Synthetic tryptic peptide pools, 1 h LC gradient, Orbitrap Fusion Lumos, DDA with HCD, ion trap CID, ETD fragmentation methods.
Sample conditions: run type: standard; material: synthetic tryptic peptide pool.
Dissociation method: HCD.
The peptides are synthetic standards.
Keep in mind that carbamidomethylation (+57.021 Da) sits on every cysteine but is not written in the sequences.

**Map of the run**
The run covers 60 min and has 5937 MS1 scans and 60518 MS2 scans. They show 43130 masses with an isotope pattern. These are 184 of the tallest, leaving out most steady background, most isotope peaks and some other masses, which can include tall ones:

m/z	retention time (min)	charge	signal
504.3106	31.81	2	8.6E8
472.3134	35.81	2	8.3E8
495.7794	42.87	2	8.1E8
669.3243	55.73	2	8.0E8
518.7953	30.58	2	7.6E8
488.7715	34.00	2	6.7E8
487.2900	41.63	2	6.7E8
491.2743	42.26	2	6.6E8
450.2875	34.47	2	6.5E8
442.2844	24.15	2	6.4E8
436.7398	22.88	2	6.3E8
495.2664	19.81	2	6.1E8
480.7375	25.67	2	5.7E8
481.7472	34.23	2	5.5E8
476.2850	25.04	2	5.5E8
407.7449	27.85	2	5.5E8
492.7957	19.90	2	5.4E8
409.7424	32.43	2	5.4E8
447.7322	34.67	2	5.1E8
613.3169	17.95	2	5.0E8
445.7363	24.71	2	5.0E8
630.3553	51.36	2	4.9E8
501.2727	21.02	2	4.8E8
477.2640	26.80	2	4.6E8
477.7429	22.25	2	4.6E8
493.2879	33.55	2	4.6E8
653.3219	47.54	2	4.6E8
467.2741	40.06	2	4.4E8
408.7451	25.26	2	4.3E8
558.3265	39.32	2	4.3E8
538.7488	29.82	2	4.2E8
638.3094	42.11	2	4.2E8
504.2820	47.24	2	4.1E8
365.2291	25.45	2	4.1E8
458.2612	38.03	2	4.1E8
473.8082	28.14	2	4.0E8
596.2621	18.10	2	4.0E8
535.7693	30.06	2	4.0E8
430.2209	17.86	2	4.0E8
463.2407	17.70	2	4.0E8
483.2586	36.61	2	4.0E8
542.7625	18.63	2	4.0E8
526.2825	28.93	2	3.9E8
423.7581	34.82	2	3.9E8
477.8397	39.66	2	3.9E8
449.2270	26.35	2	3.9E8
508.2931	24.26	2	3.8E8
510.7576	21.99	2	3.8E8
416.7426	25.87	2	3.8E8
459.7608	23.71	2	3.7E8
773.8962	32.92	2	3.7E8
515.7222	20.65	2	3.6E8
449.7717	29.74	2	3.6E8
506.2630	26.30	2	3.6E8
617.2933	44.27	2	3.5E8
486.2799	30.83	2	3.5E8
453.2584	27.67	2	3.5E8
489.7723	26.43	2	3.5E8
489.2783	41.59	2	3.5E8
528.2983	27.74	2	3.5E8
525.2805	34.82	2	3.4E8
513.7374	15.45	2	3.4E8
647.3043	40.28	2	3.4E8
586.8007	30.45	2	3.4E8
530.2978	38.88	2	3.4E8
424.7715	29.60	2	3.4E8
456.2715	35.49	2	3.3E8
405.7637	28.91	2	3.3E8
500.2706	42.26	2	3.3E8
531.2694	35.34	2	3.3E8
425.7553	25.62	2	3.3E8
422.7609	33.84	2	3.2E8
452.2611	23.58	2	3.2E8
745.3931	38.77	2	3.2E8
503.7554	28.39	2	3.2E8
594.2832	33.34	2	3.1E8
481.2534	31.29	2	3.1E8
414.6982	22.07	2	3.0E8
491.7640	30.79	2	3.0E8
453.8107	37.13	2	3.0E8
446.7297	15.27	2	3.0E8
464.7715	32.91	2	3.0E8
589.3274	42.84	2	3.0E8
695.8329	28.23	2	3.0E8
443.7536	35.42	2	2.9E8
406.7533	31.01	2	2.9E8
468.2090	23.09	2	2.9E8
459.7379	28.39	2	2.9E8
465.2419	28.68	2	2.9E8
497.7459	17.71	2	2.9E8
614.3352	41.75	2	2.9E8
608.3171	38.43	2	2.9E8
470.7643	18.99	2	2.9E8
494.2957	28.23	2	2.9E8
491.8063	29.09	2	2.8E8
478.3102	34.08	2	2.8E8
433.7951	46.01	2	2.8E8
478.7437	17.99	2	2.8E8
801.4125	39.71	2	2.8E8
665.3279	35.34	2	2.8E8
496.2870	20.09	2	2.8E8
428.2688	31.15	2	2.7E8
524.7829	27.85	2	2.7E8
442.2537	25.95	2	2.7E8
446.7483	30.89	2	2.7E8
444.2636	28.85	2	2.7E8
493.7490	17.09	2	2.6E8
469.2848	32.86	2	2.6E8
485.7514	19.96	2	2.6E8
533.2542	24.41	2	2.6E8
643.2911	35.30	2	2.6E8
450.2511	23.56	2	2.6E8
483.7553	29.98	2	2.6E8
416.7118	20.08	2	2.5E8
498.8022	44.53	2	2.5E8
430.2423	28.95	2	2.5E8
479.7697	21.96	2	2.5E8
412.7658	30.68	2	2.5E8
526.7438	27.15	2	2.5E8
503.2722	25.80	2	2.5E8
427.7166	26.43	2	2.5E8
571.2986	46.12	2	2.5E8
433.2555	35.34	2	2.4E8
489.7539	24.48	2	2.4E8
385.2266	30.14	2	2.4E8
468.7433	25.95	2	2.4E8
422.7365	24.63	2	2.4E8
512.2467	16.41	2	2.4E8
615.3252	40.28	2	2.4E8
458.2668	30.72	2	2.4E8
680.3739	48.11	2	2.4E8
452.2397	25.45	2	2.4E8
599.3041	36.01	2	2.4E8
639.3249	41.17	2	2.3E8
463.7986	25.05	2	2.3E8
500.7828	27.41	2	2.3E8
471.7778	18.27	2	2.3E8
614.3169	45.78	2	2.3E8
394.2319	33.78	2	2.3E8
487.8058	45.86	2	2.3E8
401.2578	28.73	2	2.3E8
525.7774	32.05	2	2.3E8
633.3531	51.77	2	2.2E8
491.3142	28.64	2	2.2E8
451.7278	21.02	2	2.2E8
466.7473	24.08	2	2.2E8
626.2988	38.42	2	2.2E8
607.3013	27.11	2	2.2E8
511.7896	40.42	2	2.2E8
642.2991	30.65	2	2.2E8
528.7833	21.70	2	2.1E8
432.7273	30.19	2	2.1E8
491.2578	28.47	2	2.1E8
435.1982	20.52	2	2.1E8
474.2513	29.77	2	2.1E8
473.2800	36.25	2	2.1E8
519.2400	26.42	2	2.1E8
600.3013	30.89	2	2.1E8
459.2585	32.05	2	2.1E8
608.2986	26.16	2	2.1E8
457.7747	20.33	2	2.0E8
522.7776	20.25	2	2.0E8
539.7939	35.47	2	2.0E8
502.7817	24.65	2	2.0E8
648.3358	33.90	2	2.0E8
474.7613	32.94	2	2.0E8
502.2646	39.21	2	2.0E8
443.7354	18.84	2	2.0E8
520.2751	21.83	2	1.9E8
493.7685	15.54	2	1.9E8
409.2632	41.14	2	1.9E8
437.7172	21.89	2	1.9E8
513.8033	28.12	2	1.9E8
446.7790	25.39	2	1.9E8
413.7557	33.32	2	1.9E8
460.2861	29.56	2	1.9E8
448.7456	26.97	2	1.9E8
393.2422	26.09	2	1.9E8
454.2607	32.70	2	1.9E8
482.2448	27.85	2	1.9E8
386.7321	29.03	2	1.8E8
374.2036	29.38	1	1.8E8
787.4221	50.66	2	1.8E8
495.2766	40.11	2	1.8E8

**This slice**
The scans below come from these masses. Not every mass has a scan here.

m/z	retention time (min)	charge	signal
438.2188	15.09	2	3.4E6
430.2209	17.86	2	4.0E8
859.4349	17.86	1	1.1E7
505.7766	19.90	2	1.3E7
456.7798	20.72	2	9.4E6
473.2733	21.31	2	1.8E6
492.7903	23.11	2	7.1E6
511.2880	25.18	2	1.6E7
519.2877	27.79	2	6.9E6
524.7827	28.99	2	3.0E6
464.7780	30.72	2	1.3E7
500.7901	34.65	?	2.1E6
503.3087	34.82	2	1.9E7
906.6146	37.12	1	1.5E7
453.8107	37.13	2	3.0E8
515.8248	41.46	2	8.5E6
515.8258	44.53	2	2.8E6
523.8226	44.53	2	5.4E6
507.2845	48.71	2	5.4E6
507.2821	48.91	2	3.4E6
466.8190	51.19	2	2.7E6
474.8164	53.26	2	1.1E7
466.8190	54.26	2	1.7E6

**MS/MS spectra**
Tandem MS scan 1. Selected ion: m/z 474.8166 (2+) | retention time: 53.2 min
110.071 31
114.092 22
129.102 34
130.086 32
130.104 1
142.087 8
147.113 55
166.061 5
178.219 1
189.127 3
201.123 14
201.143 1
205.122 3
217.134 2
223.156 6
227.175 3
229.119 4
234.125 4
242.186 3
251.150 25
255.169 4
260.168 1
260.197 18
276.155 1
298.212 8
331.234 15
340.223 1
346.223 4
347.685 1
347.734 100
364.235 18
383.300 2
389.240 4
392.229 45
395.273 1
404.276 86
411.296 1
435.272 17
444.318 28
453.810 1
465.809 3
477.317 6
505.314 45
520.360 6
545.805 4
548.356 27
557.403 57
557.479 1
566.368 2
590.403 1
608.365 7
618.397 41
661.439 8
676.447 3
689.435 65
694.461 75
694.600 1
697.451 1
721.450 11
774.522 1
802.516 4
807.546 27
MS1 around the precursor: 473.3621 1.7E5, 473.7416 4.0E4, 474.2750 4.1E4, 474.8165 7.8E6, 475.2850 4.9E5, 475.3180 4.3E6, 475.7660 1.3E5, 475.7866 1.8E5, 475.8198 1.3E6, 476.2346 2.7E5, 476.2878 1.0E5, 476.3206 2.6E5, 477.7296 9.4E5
Identified fragments:
147.113  y1
260.197  y2
331.234  y3
444.318  y4
557.403  y5
694.461  y6
347.734  y6(2+)
807.546  y7
404.276  y7(2+)
142.087  b1
255.169  b2
392.229  b3
505.314  b4
618.397  b5
689.435  b6
802.516  b7
129.102  y1-H2O
130.086  y1-NH3
242.186  y2-H2O
114.092  a1
227.175  a2
364.235  a3
477.317  a4
590.403  a5
661.439  a6
774.522  a7
465.809  precursor-H2O(2+)
223.156  internal IH-CO
251.150  internal IH
298.212  internal LLA
411.296  internal LLAL
435.272  internal HLLA
110.071  imm H
130.104  y1-H2O iso1
Best candidate: (+42.01)-VIHLLALK, probable

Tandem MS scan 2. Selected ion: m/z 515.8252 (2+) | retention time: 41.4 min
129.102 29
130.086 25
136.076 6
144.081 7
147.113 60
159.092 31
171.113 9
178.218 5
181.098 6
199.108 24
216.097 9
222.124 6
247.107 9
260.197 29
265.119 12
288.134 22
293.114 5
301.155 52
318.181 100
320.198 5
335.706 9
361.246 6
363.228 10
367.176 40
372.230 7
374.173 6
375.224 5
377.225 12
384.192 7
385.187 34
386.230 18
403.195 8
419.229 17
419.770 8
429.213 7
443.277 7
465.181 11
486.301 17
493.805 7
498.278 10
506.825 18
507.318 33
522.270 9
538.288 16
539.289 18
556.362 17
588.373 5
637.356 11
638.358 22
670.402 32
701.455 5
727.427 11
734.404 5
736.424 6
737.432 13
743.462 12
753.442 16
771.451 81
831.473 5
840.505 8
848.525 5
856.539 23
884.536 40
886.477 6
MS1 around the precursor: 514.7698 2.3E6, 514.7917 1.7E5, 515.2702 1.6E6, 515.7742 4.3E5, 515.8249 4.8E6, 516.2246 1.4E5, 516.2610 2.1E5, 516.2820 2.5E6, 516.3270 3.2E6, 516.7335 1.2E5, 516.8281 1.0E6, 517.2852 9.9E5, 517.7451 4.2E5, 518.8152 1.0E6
Identified fragments:
147.113  y1
260.197  y2
361.246  y3
588.373  y5
701.455  y6
848.525  y7
443.277  b3
556.362  b4
670.402  b5
335.706  b5(2+)
771.451  b6
386.230  b6(2+)
884.536  b7
129.102  y1-H2O
130.086  y1-NH3
753.442  b6-H2O
377.225  b6-H2O(2+)
743.462  a6
856.539  a7
Best candidate: (+26.02)-RFLINTIK, probable

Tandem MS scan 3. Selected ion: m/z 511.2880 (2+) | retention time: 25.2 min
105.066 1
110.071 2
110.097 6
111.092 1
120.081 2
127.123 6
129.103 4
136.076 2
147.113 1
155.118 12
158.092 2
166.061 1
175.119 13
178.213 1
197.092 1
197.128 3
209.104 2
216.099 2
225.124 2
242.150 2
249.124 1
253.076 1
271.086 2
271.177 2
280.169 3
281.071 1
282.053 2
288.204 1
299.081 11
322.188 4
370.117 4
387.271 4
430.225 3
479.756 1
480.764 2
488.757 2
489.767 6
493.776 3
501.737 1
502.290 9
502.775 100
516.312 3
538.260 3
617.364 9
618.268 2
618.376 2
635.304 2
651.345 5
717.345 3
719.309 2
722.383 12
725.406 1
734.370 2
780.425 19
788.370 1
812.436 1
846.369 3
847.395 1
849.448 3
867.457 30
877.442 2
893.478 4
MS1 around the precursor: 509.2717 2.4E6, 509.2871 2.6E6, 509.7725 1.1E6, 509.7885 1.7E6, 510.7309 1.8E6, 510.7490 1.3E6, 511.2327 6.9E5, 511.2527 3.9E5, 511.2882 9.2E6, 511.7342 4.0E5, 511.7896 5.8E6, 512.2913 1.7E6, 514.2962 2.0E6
Identified fragments:
175.119  y1
288.204  y2
387.271  y3
516.312  y4
617.364  y5
780.425  y6
867.457  y7
155.118  b1
242.150  b2
635.304  b5
734.370  b6
158.092  y1-NH3
271.177  y2-NH3
849.448  y7-H2O
225.124  b2-NH3
717.345  b6-NH3
127.123  a1
502.775  precursor-NH3(2+)
136.076  imm Y
Best candidate: (+26.02)-KSYTEVIR, probable

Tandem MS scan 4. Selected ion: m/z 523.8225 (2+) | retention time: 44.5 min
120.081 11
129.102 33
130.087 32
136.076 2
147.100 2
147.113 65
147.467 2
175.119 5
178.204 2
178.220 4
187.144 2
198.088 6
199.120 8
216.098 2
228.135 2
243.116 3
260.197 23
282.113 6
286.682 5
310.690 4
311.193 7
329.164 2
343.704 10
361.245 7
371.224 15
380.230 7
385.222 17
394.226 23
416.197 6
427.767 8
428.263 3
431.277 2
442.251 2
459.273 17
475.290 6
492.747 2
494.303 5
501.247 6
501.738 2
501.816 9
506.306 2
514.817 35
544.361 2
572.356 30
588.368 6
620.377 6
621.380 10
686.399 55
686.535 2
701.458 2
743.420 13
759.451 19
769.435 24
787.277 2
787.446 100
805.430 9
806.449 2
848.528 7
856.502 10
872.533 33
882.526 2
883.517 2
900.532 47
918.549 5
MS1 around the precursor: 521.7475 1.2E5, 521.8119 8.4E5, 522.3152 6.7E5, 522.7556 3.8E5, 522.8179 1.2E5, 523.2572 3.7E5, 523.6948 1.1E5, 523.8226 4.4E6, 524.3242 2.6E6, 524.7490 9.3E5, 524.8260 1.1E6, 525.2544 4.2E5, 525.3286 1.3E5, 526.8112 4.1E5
Against scan 2, the neutral mass is about 15.99 Da heavier. Shared peaks include that scan's y1, y2, y3, y5, y6 and y7. Moved by the same mass, divided by the ion's charge: scan 2's b3 to 459.273, b4 to 572.356, b5 to 686.399, b5(2+) to 343.704, b6 to 787.446.
Identified fragments:
147.113  y1
260.197  y2
361.245  y3
475.290  y4
588.368  y5
701.458  y6
848.528  y7
199.120  b1
459.273  b3
572.356  b4
286.682  b4(2+)
686.399  b5
343.704  b5(2+)
787.446  b6
394.226  b6(2+)
900.532  b7
129.102  y1-H2O
130.087  y1-NH3
329.164  b2-NH3
442.251  b3-NH3
769.435  b6-H2O
385.222  b6-H2O(2+)
882.526  b7-H2O
431.277  a3
544.361  a4
759.451  a6
872.533  a7
514.817  precursor-H2O(2+)
198.088  internal NT-H2O
216.098  internal NT
228.135  internal IN
120.081  imm F
Best candidate: (+42.01)-RFLINTIK, probable

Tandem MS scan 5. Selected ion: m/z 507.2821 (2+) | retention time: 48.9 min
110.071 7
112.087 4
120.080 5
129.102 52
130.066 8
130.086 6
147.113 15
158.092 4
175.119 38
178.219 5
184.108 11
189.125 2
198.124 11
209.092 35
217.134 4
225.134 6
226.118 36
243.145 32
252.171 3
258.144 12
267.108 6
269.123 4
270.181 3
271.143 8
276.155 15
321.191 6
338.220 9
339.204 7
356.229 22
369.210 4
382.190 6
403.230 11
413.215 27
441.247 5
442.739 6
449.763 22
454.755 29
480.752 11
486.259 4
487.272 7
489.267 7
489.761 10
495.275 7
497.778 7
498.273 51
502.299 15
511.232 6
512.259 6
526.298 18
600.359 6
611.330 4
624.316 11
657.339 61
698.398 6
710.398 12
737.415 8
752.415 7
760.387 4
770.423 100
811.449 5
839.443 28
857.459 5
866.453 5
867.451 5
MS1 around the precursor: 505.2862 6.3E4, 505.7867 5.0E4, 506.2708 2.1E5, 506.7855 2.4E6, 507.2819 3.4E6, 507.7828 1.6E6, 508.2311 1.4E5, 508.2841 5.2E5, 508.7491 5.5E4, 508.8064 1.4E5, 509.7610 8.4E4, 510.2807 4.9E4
Identified fragments:
147.113  y1
276.155  y2
413.215  y3
526.298  y4
657.339  y5
770.423  y6
449.763  y7(2+)
243.145  b2
356.229  b3
487.272  b4
600.359  b5
737.415  b6
369.210  b6(2+)
866.453  b7
129.102  y1-H2O
130.086  y1-NH3
258.144  y2-H2O
752.415  y6-H2O
441.247  y7-NH3(2+)
225.134  b2-H2O
226.118  b2-NH3
338.220  b3-H2O
339.204  b3-NH3
497.778  precursor-H2O(2+)
498.273  precursor-NH3(2+)
267.108  internal HE
382.190  internal MIH
495.275  internal LMIH
511.232  internal MIHE
110.071  imm H
867.451  b7 iso1
Best candidate: NKLMIHEK via the M+1 peak, probable

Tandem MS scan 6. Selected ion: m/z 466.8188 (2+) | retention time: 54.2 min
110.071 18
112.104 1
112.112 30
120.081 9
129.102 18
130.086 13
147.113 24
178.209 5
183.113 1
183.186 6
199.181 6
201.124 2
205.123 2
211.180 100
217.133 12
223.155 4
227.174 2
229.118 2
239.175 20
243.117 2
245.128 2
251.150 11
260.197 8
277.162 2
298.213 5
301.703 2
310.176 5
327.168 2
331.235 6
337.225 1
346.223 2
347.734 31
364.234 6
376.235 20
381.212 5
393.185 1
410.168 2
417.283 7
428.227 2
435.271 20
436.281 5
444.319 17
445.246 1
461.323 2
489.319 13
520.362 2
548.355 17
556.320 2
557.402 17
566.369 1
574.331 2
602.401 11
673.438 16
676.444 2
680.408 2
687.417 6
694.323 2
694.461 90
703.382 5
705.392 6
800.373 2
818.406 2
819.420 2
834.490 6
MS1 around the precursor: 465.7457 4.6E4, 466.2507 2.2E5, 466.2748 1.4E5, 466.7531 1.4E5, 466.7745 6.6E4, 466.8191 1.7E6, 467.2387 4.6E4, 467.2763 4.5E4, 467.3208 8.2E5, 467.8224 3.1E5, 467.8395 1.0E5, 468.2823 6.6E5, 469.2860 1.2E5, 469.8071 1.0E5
Against scan 1, this peptide measures about 16.00 Da lighter. The peaks in common include scan 1's y1, y2, y3, y4, y5, y6 and y6(2+). Moved by the same mass: scan 1's b2 to 239.175, b3 to 376.235, b4 to 489.319, b5 to 602.401, b6 to 673.438.
Identified fragments:
147.113  y1
260.197  y2
331.235  y3
444.319  y4
557.402  y5
694.461  y6
347.734  y6(2+)
239.175  b2
376.235  b3
489.319  b4
602.401  b5
301.703  b5(2+)
673.438  b6
337.225  b6(2+)
129.102  y1-H2O
130.086  y1-NH3
211.180  a2
461.323  a4
199.181  internal LL-CO
223.155  internal IH-CO
227.174  internal LL
251.150  internal IH
298.213  internal LLA
364.234  internal IHL
435.271  internal HLLA
110.071  imm H
Best candidate: (+26.02)-VIHLLALK, likely

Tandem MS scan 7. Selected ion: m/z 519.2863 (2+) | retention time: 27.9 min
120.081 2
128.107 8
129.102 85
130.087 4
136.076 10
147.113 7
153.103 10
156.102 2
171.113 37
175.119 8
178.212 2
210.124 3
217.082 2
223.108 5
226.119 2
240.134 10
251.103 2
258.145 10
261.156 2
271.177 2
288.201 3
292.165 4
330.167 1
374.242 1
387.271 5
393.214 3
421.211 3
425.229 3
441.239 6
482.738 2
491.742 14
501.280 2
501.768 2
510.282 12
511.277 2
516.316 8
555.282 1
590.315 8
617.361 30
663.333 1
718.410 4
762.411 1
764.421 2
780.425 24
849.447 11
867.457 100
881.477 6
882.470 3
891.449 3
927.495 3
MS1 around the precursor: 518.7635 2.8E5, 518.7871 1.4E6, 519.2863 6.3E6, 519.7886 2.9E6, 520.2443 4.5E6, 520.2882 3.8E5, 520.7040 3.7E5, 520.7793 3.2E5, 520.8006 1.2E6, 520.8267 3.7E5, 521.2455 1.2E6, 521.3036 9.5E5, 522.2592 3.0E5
Relative to scan 3, the neutral mass is about 16.00 Da heavier. Recurring here: that scan's y1, y2, y3, y4, y5, y6 and y7. Moved by the same mass: scan 3's b1 to 171.113, b2 to 258.145.
Identified fragments:
175.119  y1
288.201  y2
387.271  y3
516.316  y4
617.361  y5
780.425  y6
867.457  y7
171.113  b1
258.145  b2
421.211  b3
271.177  y2-NH3
762.411  y6-H2O
849.447  y7-H2O
425.229  y7-H2O(2+)
240.134  b2-H2O
393.214  a3
510.282  precursor-H2O(2+)
223.108  internal SY-CO
251.103  internal SY
330.167  internal TEV
136.076  imm Y
Best candidate: (+42.01)-KSYTEVIR, probable

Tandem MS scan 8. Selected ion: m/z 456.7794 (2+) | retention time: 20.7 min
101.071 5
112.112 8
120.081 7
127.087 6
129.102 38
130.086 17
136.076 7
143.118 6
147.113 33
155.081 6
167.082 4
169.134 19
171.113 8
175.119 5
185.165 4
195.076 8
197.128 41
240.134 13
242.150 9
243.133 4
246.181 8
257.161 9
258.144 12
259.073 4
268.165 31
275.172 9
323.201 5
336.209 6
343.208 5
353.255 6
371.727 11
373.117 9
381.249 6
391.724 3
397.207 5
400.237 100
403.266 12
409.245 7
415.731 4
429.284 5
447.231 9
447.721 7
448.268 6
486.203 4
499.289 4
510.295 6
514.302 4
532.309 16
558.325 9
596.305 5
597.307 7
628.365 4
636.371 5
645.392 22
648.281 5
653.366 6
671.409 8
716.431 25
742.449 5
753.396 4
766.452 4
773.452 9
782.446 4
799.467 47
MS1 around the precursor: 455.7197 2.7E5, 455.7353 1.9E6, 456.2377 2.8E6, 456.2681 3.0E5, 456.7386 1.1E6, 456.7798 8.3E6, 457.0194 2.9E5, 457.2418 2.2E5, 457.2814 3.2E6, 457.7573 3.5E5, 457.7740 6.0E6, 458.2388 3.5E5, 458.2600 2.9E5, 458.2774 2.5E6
Identified fragments: nothing assigned
Best candidate: unassigned

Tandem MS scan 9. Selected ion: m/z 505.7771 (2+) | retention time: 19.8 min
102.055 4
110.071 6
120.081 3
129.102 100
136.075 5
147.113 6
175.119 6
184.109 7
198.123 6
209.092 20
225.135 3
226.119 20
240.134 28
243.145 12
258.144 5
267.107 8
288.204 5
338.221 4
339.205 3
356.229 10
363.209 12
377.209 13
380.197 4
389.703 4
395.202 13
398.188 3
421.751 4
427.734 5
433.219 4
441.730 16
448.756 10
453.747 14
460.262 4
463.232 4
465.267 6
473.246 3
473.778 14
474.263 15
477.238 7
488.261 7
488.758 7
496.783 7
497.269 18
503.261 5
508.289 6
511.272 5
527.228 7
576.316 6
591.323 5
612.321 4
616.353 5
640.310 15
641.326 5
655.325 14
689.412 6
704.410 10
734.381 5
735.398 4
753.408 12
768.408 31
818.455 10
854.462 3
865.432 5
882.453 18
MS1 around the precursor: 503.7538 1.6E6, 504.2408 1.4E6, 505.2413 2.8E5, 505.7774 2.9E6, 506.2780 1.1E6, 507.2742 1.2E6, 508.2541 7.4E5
Identified fragments: nothing assigned
Best candidate: unassigned

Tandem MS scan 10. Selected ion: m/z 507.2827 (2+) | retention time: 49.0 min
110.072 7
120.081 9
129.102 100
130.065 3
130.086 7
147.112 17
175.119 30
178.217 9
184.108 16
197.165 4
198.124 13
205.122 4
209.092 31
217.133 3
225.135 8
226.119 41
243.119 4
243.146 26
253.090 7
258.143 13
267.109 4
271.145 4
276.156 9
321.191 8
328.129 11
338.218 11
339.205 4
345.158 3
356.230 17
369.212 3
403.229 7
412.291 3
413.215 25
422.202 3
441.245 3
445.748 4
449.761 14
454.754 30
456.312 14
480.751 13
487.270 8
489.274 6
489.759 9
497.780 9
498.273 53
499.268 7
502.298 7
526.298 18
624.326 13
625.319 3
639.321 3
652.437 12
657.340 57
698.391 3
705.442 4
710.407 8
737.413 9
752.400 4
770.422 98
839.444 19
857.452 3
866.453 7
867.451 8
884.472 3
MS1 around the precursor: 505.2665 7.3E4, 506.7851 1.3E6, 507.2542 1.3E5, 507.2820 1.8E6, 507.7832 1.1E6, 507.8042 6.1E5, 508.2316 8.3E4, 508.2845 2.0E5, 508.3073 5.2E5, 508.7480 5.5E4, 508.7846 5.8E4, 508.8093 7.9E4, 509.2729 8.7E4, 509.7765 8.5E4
Identified fragments:
147.112  y1
276.156  y2
413.215  y3
526.298  y4
657.340  y5
770.422  y6
449.761  y7(2+)
243.146  b2
356.230  b3
487.270  b4
737.413  b6
369.212  b6(2+)
866.453  b7
129.102  y1-H2O
130.086  y1-NH3
258.143  y2-H2O
441.245  y7-NH3(2+)
225.135  b2-H2O
226.119  b2-NH3
338.218  b3-H2O
339.205  b3-NH3
497.780  precursor-H2O(2+)
498.273  precursor-NH3(2+)
267.109  internal HE
110.072  imm H
867.451  b7 iso1
Best candidate: NKLMIHEK via the M+1 peak, probable

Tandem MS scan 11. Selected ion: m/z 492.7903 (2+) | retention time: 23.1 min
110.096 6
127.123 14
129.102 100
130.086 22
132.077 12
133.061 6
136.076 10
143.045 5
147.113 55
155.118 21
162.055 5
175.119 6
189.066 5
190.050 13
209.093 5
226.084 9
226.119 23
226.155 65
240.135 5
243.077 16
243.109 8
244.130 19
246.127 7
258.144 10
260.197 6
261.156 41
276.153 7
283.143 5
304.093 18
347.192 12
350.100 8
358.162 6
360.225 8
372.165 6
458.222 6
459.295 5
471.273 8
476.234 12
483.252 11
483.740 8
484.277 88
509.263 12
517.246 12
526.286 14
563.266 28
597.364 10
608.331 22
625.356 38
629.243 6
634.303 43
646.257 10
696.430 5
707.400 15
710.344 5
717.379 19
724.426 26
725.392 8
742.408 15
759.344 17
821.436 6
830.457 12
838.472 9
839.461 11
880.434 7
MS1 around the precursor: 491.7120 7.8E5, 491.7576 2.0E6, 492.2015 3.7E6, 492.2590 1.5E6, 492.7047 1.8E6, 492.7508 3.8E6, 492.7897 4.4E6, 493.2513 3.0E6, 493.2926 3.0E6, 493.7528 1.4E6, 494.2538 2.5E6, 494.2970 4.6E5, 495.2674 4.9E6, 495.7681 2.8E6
Identified fragments:
147.113  y1
261.156  y2
360.225  y3
459.295  y4
717.379  y6
830.457  y7
155.118  b1
526.286  b4
625.356  b5
724.426  b6
838.472  b7
129.102  y1-H2O
130.086  y1-NH3
244.130  y2-NH3
509.263  b4-NH3
608.331  b5-NH3
707.400  b6-NH3
821.436  b7-NH3
127.123  a1
597.364  a5
696.430  a6
484.277  precursor-NH3(2+)
358.162  internal EEV
Best candidate: (+26.02)-KLEEVVNK, probable

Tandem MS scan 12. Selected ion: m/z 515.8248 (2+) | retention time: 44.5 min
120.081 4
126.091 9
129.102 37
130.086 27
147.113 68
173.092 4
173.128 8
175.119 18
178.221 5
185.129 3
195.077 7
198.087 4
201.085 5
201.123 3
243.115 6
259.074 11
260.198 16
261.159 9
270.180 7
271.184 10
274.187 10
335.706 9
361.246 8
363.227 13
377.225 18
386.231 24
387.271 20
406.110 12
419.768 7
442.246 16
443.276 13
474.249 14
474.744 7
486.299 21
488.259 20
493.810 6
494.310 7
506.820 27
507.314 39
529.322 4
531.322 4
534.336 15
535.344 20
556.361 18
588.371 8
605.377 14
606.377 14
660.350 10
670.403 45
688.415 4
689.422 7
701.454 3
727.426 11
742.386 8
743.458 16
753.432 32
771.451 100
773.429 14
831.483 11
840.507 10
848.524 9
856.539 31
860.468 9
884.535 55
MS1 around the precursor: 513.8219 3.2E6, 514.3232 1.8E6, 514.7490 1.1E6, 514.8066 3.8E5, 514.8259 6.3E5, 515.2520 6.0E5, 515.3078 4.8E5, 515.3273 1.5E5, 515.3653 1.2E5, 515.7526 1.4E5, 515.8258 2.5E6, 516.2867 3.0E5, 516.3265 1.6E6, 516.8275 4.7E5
Same precursor as scan 2, but 3 min later. Shared peaks include that scan's b6(2+), b7, y1, y2, y3, y5, y6 and y7.
Identified fragments:
147.113  y1
260.198  y2
361.246  y3
588.371  y5
701.454  y6
848.524  y7
443.276  b3
556.361  b4
670.403  b5
335.706  b5(2+)
771.451  b6
386.231  b6(2+)
884.535  b7
129.102  y1-H2O
130.086  y1-NH3
377.225  b6-H2O(2+)
743.458  a6
856.539  a7
506.820  precursor-H2O(2+)
507.314  precursor-NH3(2+)
261.159  internal FL
120.081  imm F
Best candidate: (+26.02)-RFLINTIK, probable

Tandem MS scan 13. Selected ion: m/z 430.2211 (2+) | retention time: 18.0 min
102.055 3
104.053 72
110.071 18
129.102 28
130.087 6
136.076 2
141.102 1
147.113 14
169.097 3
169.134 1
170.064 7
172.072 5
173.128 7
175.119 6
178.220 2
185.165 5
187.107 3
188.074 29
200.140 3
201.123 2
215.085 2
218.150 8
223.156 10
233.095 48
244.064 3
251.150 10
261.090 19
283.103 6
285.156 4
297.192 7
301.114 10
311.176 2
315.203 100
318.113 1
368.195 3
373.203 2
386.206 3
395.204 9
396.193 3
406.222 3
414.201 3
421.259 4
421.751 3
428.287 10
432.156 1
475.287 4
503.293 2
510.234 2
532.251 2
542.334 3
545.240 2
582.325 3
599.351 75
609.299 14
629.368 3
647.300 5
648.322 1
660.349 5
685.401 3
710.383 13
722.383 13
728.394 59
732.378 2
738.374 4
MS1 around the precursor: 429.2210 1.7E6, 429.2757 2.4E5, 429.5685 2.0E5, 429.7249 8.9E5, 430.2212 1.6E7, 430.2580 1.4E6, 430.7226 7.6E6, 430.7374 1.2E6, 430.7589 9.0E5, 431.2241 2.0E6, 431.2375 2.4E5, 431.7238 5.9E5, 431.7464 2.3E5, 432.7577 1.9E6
Identified fragments:
147.113  y1
218.150  y2
315.203  y3
428.287  y4
542.334  y5
599.351  y6
728.394  y7
261.090  b2
318.113  b3
432.156  b4
545.240  b5
129.102  y1-H2O
130.087  y1-NH3
200.140  y2-H2O
201.123  y2-NH3
297.192  y3-H2O
582.325  y6-NH3
710.383  y7-H2O
233.095  a2
141.102  internal PA-CO
169.097  internal PA
172.072  internal GN
283.103  internal EGN-H2O
285.156  internal GNL
301.114  internal EGN
414.201  internal EGNL
102.055  imm E
104.053  imm M
Best candidate: MEGNLPAK, confident

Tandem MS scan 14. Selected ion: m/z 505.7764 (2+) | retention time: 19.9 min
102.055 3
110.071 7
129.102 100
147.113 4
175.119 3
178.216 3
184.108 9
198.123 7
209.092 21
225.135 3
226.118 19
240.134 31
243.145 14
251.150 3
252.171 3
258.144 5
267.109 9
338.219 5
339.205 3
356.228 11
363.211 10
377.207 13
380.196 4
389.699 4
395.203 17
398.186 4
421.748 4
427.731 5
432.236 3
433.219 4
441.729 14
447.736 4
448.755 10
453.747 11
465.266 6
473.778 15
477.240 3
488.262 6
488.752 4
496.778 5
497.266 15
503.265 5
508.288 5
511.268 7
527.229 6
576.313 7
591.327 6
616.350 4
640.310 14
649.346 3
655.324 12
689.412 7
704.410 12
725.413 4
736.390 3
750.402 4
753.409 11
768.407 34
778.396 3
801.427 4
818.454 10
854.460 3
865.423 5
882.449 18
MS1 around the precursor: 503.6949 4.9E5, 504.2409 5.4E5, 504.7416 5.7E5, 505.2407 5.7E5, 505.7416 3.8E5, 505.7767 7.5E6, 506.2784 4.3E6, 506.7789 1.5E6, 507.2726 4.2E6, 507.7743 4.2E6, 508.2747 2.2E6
Identified fragments: nothing assigned
Best candidate: no reliable match

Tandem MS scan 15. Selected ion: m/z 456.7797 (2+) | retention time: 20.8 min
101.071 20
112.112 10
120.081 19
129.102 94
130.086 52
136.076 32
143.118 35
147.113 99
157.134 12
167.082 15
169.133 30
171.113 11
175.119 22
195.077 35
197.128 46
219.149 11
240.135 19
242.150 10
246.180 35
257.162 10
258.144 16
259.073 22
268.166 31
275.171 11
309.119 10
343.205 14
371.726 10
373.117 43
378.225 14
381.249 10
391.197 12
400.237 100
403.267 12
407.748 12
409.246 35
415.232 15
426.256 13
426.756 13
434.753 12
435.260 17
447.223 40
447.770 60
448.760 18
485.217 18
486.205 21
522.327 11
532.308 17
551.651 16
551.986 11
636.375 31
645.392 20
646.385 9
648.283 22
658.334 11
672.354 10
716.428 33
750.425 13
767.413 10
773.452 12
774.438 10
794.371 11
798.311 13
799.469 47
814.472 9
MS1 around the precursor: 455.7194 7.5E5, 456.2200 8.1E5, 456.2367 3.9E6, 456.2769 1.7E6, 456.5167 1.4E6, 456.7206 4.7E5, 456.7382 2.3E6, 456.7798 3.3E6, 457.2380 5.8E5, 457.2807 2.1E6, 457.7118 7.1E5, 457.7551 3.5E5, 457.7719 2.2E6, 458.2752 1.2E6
Identified fragments: nothing assigned
Best candidate: none found

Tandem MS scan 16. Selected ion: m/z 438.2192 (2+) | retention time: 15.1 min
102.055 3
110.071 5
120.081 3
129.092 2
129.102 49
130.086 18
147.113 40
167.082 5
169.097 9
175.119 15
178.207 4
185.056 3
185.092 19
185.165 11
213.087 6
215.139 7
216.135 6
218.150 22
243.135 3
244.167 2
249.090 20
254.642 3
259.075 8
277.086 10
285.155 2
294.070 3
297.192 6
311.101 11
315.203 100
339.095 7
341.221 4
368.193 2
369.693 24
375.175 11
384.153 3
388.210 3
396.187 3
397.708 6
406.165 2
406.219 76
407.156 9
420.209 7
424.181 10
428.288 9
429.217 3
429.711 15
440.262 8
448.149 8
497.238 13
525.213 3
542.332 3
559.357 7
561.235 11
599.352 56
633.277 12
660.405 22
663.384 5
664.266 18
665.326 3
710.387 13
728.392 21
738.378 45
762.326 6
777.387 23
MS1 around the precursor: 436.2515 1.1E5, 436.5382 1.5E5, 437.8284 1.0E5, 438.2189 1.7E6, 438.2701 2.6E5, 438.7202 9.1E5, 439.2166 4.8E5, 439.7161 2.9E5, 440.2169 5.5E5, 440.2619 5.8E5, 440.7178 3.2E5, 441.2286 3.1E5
Against scan 13, this peptide measures about 16.00 Da heavier. Recurring here: scan 13's y1, y2, y3, y4, y5, y6 and y7. Moved by the same mass: that scan's b2 to 277.086, b4 to 448.149, b5 to 561.235.
Identified fragments:
147.113  y1
218.150  y2
315.203  y3
428.288  y4
542.332  y5
599.352  y6
728.392  y7
277.086  b2
448.149  b4
561.235  b5
129.102  y1-H2O
130.086  y1-NH3
297.192  y3-H2O
710.387  y7-H2O
213.087  b2-CH4SO
259.075  b2-H2O
384.153  b4-CH4SO
497.238  b5-CH4SO
665.326  b7-CH4SO
249.090  a2
406.219  precursor-CH4SO(2+)
429.217  precursor-H2O(2+)
169.097  internal PA
285.155  internal GNL
102.055  imm E
Best candidate: M(+15.99)EGNLPAK, confident

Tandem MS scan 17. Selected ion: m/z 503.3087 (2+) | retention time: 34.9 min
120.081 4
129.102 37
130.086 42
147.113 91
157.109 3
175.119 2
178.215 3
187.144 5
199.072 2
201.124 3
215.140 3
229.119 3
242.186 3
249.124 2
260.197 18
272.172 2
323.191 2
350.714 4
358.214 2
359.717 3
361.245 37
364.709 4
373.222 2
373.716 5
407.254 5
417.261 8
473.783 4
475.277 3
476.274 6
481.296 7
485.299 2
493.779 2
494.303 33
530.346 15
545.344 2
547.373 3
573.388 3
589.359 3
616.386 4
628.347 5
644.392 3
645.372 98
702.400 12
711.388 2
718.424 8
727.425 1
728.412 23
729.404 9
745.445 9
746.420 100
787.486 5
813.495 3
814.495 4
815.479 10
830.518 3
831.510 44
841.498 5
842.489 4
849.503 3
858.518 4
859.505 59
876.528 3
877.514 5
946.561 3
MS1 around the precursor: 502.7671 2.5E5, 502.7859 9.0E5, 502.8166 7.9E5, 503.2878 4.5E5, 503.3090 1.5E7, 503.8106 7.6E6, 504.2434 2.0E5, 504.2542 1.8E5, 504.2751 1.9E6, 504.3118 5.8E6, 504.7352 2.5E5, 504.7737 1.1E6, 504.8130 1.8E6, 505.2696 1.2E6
Relative to scan 12, this peptide measures about 25.03 Da lighter. The peaks in common include that scan's y1, y2 and y3. Shifted by that mass, divided by the ion's charge: scan 12's b5 to 645.372, b5(2+) to 323.191, b6 to 746.420, b6(2+) to 373.716, b7 to 859.505.
Identified fragments:
147.113  y1
260.197  y2
361.245  y3
476.274  y4
589.359  y5
849.503  y7
417.261  b3
530.346  b4
645.372  b5
323.191  b5(2+)
746.420  b6
373.716  b6(2+)
859.505  b7
129.102  y1-H2O
130.086  y1-NH3
242.186  y2-H2O
628.347  b5-NH3
728.412  b6-H2O
364.709  b6-H2O(2+)
841.498  b7-H2O
718.424  a6
831.510  a7
494.303  precursor-H2O(2+)
187.144  internal TI-CO
201.124  internal IN(+0.98)-CO
215.140  internal TI
229.119  internal IN(+0.98)
120.081  imm F
Best candidate: RFLIN(+0.98)TIK, confident

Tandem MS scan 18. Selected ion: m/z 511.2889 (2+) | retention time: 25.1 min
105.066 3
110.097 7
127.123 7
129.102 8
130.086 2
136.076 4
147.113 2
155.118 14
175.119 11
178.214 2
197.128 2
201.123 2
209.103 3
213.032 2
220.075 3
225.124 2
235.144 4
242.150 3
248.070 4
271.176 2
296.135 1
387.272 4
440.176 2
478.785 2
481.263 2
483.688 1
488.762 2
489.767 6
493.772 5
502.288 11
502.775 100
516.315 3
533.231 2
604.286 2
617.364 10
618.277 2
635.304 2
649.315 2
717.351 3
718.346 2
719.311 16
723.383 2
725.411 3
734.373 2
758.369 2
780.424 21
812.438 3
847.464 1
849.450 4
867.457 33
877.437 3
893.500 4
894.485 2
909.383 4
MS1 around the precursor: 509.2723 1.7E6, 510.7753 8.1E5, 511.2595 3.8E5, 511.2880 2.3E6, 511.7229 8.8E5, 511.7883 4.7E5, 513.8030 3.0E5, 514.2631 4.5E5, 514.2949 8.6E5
The same precursor as scan 3 and at about the same time. The peaks in common include that scan's b5, b6, y1, y3, y4, y5, y6 and y7.
Identified fragments:
175.119  y1
387.272  y3
516.315  y4
617.364  y5
780.424  y6
867.457  y7
155.118  b1
242.150  b2
635.304  b5
734.373  b6
847.464  b7
271.176  y2-NH3
849.450  y7-H2O
225.124  b2-NH3
618.277  b5-NH3
717.351  b6-NH3
127.123  a1
502.288  precursor-H2O(2+)
502.775  precursor-NH3(2+)
136.076  imm Y
Best candidate: (+26.02)-KSYTEVIR, probable

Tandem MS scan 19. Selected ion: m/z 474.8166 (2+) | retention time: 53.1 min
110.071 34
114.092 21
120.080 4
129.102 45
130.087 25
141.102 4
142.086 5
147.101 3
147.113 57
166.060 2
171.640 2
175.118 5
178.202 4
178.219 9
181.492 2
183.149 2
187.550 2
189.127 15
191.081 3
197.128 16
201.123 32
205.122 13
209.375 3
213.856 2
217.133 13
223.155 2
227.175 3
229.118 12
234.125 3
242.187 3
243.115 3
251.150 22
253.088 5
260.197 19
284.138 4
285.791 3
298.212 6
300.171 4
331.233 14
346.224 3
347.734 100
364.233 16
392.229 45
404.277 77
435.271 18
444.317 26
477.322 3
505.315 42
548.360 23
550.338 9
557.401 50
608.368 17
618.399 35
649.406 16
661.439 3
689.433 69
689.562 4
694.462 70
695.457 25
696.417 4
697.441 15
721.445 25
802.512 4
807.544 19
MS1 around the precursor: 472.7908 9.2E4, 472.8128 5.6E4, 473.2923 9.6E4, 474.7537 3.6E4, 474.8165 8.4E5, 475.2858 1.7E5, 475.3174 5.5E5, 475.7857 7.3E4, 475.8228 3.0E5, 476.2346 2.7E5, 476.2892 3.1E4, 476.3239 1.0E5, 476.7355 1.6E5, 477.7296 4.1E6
Same precursor as scan 1 and at about the same time. Recurring here: that scan's y2, y3, y4, y5, y6, y6(2+), y7 and y7(2+).
Identified fragments:
147.113  y1
260.197  y2
331.233  y3
444.317  y4
557.401  y5
694.462  y6
347.734  y6(2+)
807.544  y7
404.277  y7(2+)
142.086  b1
392.229  b3
505.315  b4
618.399  b5
689.433  b6
802.512  b7
129.102  y1-H2O
130.087  y1-NH3
242.187  y2-H2O
114.092  a1
227.175  a2
364.233  a3
477.322  a4
661.439  a6
223.155  internal IH-CO
251.150  internal IH
298.212  internal LLA
435.271  internal HLLA
110.071  imm H
Best candidate: (+42.01)-VIHLLALK, probable

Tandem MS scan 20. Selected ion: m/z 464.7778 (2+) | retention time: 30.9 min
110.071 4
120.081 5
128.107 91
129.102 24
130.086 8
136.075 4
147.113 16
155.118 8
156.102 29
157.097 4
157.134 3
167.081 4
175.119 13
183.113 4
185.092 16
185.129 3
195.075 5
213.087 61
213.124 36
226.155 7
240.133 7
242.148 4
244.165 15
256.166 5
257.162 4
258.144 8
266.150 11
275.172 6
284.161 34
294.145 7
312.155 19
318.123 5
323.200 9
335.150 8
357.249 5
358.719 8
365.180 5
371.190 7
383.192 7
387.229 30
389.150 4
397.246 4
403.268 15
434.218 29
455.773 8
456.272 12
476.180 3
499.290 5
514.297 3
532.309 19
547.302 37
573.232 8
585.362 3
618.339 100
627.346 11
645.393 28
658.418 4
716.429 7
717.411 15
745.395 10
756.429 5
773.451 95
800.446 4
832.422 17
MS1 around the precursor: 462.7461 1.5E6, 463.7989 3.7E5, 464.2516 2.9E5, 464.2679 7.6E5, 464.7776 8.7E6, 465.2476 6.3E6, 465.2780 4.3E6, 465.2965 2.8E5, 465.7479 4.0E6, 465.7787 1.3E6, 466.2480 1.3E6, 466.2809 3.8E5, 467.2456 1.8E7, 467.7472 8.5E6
Identified fragments:
147.113  y1
275.172  y2
403.268  y3
532.309  y4
645.393  y5
323.200  y5(2+)
716.429  y6
358.719  y6(2+)
773.451  y7
387.229  y7(2+)
156.102  b1
213.124  b2
284.161  b3
397.246  b4
129.102  y1-H2O
130.086  y1-NH3
257.162  y2-H2O
258.144  y2-NH3
514.297  y4-H2O
756.429  y7-NH3
266.150  b3-H2O
128.107  a1
185.129  a2
256.166  a3
455.773  precursor-H2O(2+)
242.148  internal GAL
371.190  internal GALE
499.290  internal LEKQ
Best candidate: (+42.01)-IGALEKQK, likely

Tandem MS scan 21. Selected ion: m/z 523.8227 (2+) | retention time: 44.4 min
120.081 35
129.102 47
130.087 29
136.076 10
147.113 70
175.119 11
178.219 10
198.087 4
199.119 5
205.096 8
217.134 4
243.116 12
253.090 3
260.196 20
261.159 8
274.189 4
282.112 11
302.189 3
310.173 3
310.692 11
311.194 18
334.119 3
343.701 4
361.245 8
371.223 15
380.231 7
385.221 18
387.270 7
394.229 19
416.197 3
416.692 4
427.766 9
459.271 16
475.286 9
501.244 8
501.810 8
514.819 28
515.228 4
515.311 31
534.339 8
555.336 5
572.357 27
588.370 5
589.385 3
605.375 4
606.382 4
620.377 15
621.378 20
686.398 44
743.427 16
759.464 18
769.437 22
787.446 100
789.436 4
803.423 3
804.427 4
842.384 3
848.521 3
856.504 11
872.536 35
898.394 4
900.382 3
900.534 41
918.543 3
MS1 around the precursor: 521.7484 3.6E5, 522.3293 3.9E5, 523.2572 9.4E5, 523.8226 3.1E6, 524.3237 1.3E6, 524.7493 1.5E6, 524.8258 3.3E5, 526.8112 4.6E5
The same precursor as scan 4 and at about the same time. The peaks in common include that scan's b6(2+), b7, y1, y2, y3, y4, y5 and y7.
Identified fragments:
147.113  y1
260.196  y2
361.245  y3
475.286  y4
588.370  y5
848.521  y7
199.119  b1
459.271  b3
572.357  b4
686.398  b5
343.701  b5(2+)
787.446  b6
394.229  b6(2+)
900.534  b7
129.102  y1-H2O
130.087  y1-NH3
555.336  b4-NH3
769.437  b6-H2O
385.221  b6-H2O(2+)
872.536  a7
514.819  precursor-H2O(2+)
515.311  precursor-NH3(2+)
261.159  internal FL
120.081  imm F
Best candidate: (+42.01)-RFLINTIK, probable

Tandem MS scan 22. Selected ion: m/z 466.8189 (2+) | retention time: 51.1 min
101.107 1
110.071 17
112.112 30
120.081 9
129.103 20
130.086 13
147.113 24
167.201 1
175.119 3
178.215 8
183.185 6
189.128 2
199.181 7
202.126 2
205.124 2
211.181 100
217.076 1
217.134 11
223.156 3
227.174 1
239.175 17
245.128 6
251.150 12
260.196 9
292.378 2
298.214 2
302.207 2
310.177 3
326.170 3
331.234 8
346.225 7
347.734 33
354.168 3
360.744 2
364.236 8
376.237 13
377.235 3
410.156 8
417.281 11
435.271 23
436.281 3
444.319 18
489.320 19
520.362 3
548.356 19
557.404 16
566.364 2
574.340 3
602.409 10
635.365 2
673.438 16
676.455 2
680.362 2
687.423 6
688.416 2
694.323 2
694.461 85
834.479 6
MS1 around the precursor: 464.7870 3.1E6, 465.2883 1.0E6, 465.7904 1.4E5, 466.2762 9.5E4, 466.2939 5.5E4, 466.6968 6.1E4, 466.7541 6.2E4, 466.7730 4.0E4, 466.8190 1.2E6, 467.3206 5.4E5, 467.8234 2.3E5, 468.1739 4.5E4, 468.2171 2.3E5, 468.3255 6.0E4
Relative to scan 1, this peptide measures about 16.00 Da lighter. Recurring here: that scan's y1, y2, y3, y4, y5, y6 and y6(2+). Moved by the same mass: that scan's b2 to 239.175, b3 to 376.237, b4 to 489.320, b5 to 602.409, b6 to 673.438.
Identified fragments:
147.113  y1
260.196  y2
331.234  y3
444.319  y4
557.404  y5
694.461  y6
347.734  y6(2+)
239.175  b2
376.237  b3
489.320  b4
602.409  b5
673.438  b6
129.103  y1-H2O
130.086  y1-NH3
211.181  a2
199.181  internal LL-CO
223.156  internal IH-CO
227.174  internal LL
251.150  internal IH
298.214  internal LLA
364.236  internal IHL
435.271  internal HLLA
101.107  imm K
110.071  imm H
Best candidate: (+26.02)-VIHLLALK, likely

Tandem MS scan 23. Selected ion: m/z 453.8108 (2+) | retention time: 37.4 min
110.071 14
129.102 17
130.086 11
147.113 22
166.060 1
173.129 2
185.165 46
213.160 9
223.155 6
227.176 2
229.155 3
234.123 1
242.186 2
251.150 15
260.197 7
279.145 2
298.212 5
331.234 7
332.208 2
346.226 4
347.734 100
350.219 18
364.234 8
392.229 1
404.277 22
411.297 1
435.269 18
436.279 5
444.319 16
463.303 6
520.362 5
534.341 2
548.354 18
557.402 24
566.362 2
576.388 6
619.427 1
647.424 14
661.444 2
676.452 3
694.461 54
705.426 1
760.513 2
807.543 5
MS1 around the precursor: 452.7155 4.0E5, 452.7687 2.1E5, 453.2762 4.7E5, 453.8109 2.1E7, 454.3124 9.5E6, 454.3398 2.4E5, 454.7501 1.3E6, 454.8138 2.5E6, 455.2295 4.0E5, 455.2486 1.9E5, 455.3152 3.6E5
Compared with scan 1, the neutral mass is about 42.01 Da lighter. Shared peaks include scan 1's y2, y3, y4, y5, y6, y6(2+), y7 and y7(2+). Shifted by that mass: that scan's b2 to 213.160, b3 to 350.219, b4 to 463.303, b5 to 576.388, b6 to 647.424.
Identified fragments:
147.113  y1
260.197  y2
331.234  y3
444.319  y4
557.402  y5
694.461  y6
347.734  y6(2+)
807.543  y7
404.277  y7(2+)
213.160  b2
350.219  b3
463.303  b4
576.388  b5
647.424  b6
760.513  b7
129.102  y1-H2O
130.086  y1-NH3
242.186  y2-H2O
332.208  b3-H2O
185.165  a2
619.427  a6
223.155  internal IH-CO
227.176  internal LL
251.150  internal IH
298.212  internal LLA
364.234  internal IHL
411.297  internal LLAL
435.269  internal HLLA
110.071  imm H
Best candidate: VIHLLALK, confident

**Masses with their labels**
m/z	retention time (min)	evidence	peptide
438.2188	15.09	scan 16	M(+15.99)EGNLPAK
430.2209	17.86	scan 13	MEGNLPAK
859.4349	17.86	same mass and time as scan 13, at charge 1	MEGNLPAK
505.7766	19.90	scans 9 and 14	unlabelled
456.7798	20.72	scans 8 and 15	unlabelled
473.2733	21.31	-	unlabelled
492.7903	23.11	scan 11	(+26.02)-KLEEVVNK
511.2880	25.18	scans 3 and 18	(+26.02)-KSYTEVIR
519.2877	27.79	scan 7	(+42.01)-KSYTEVIR
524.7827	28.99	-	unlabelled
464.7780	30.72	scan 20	(+42.01)-IGALEKQK (uncertain)
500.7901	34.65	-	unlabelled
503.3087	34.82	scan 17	RFLIN(+0.98)TIK
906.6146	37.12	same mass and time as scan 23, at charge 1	VIHLLALK
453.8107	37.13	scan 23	VIHLLALK
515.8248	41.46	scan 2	(+26.02)-RFLINTIK
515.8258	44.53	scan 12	(+26.02)-RFLINTIK
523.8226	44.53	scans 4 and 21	(+42.01)-RFLINTIK
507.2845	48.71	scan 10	NKLMIHEK via the M+1 peak
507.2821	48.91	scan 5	NKLMIHEK via the M+1 peak
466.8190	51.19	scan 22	(+26.02)-VIHLLALK (uncertain)
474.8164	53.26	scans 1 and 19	(+42.01)-VIHLLALK
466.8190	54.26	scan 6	(+26.02)-VIHLLALK (uncertain)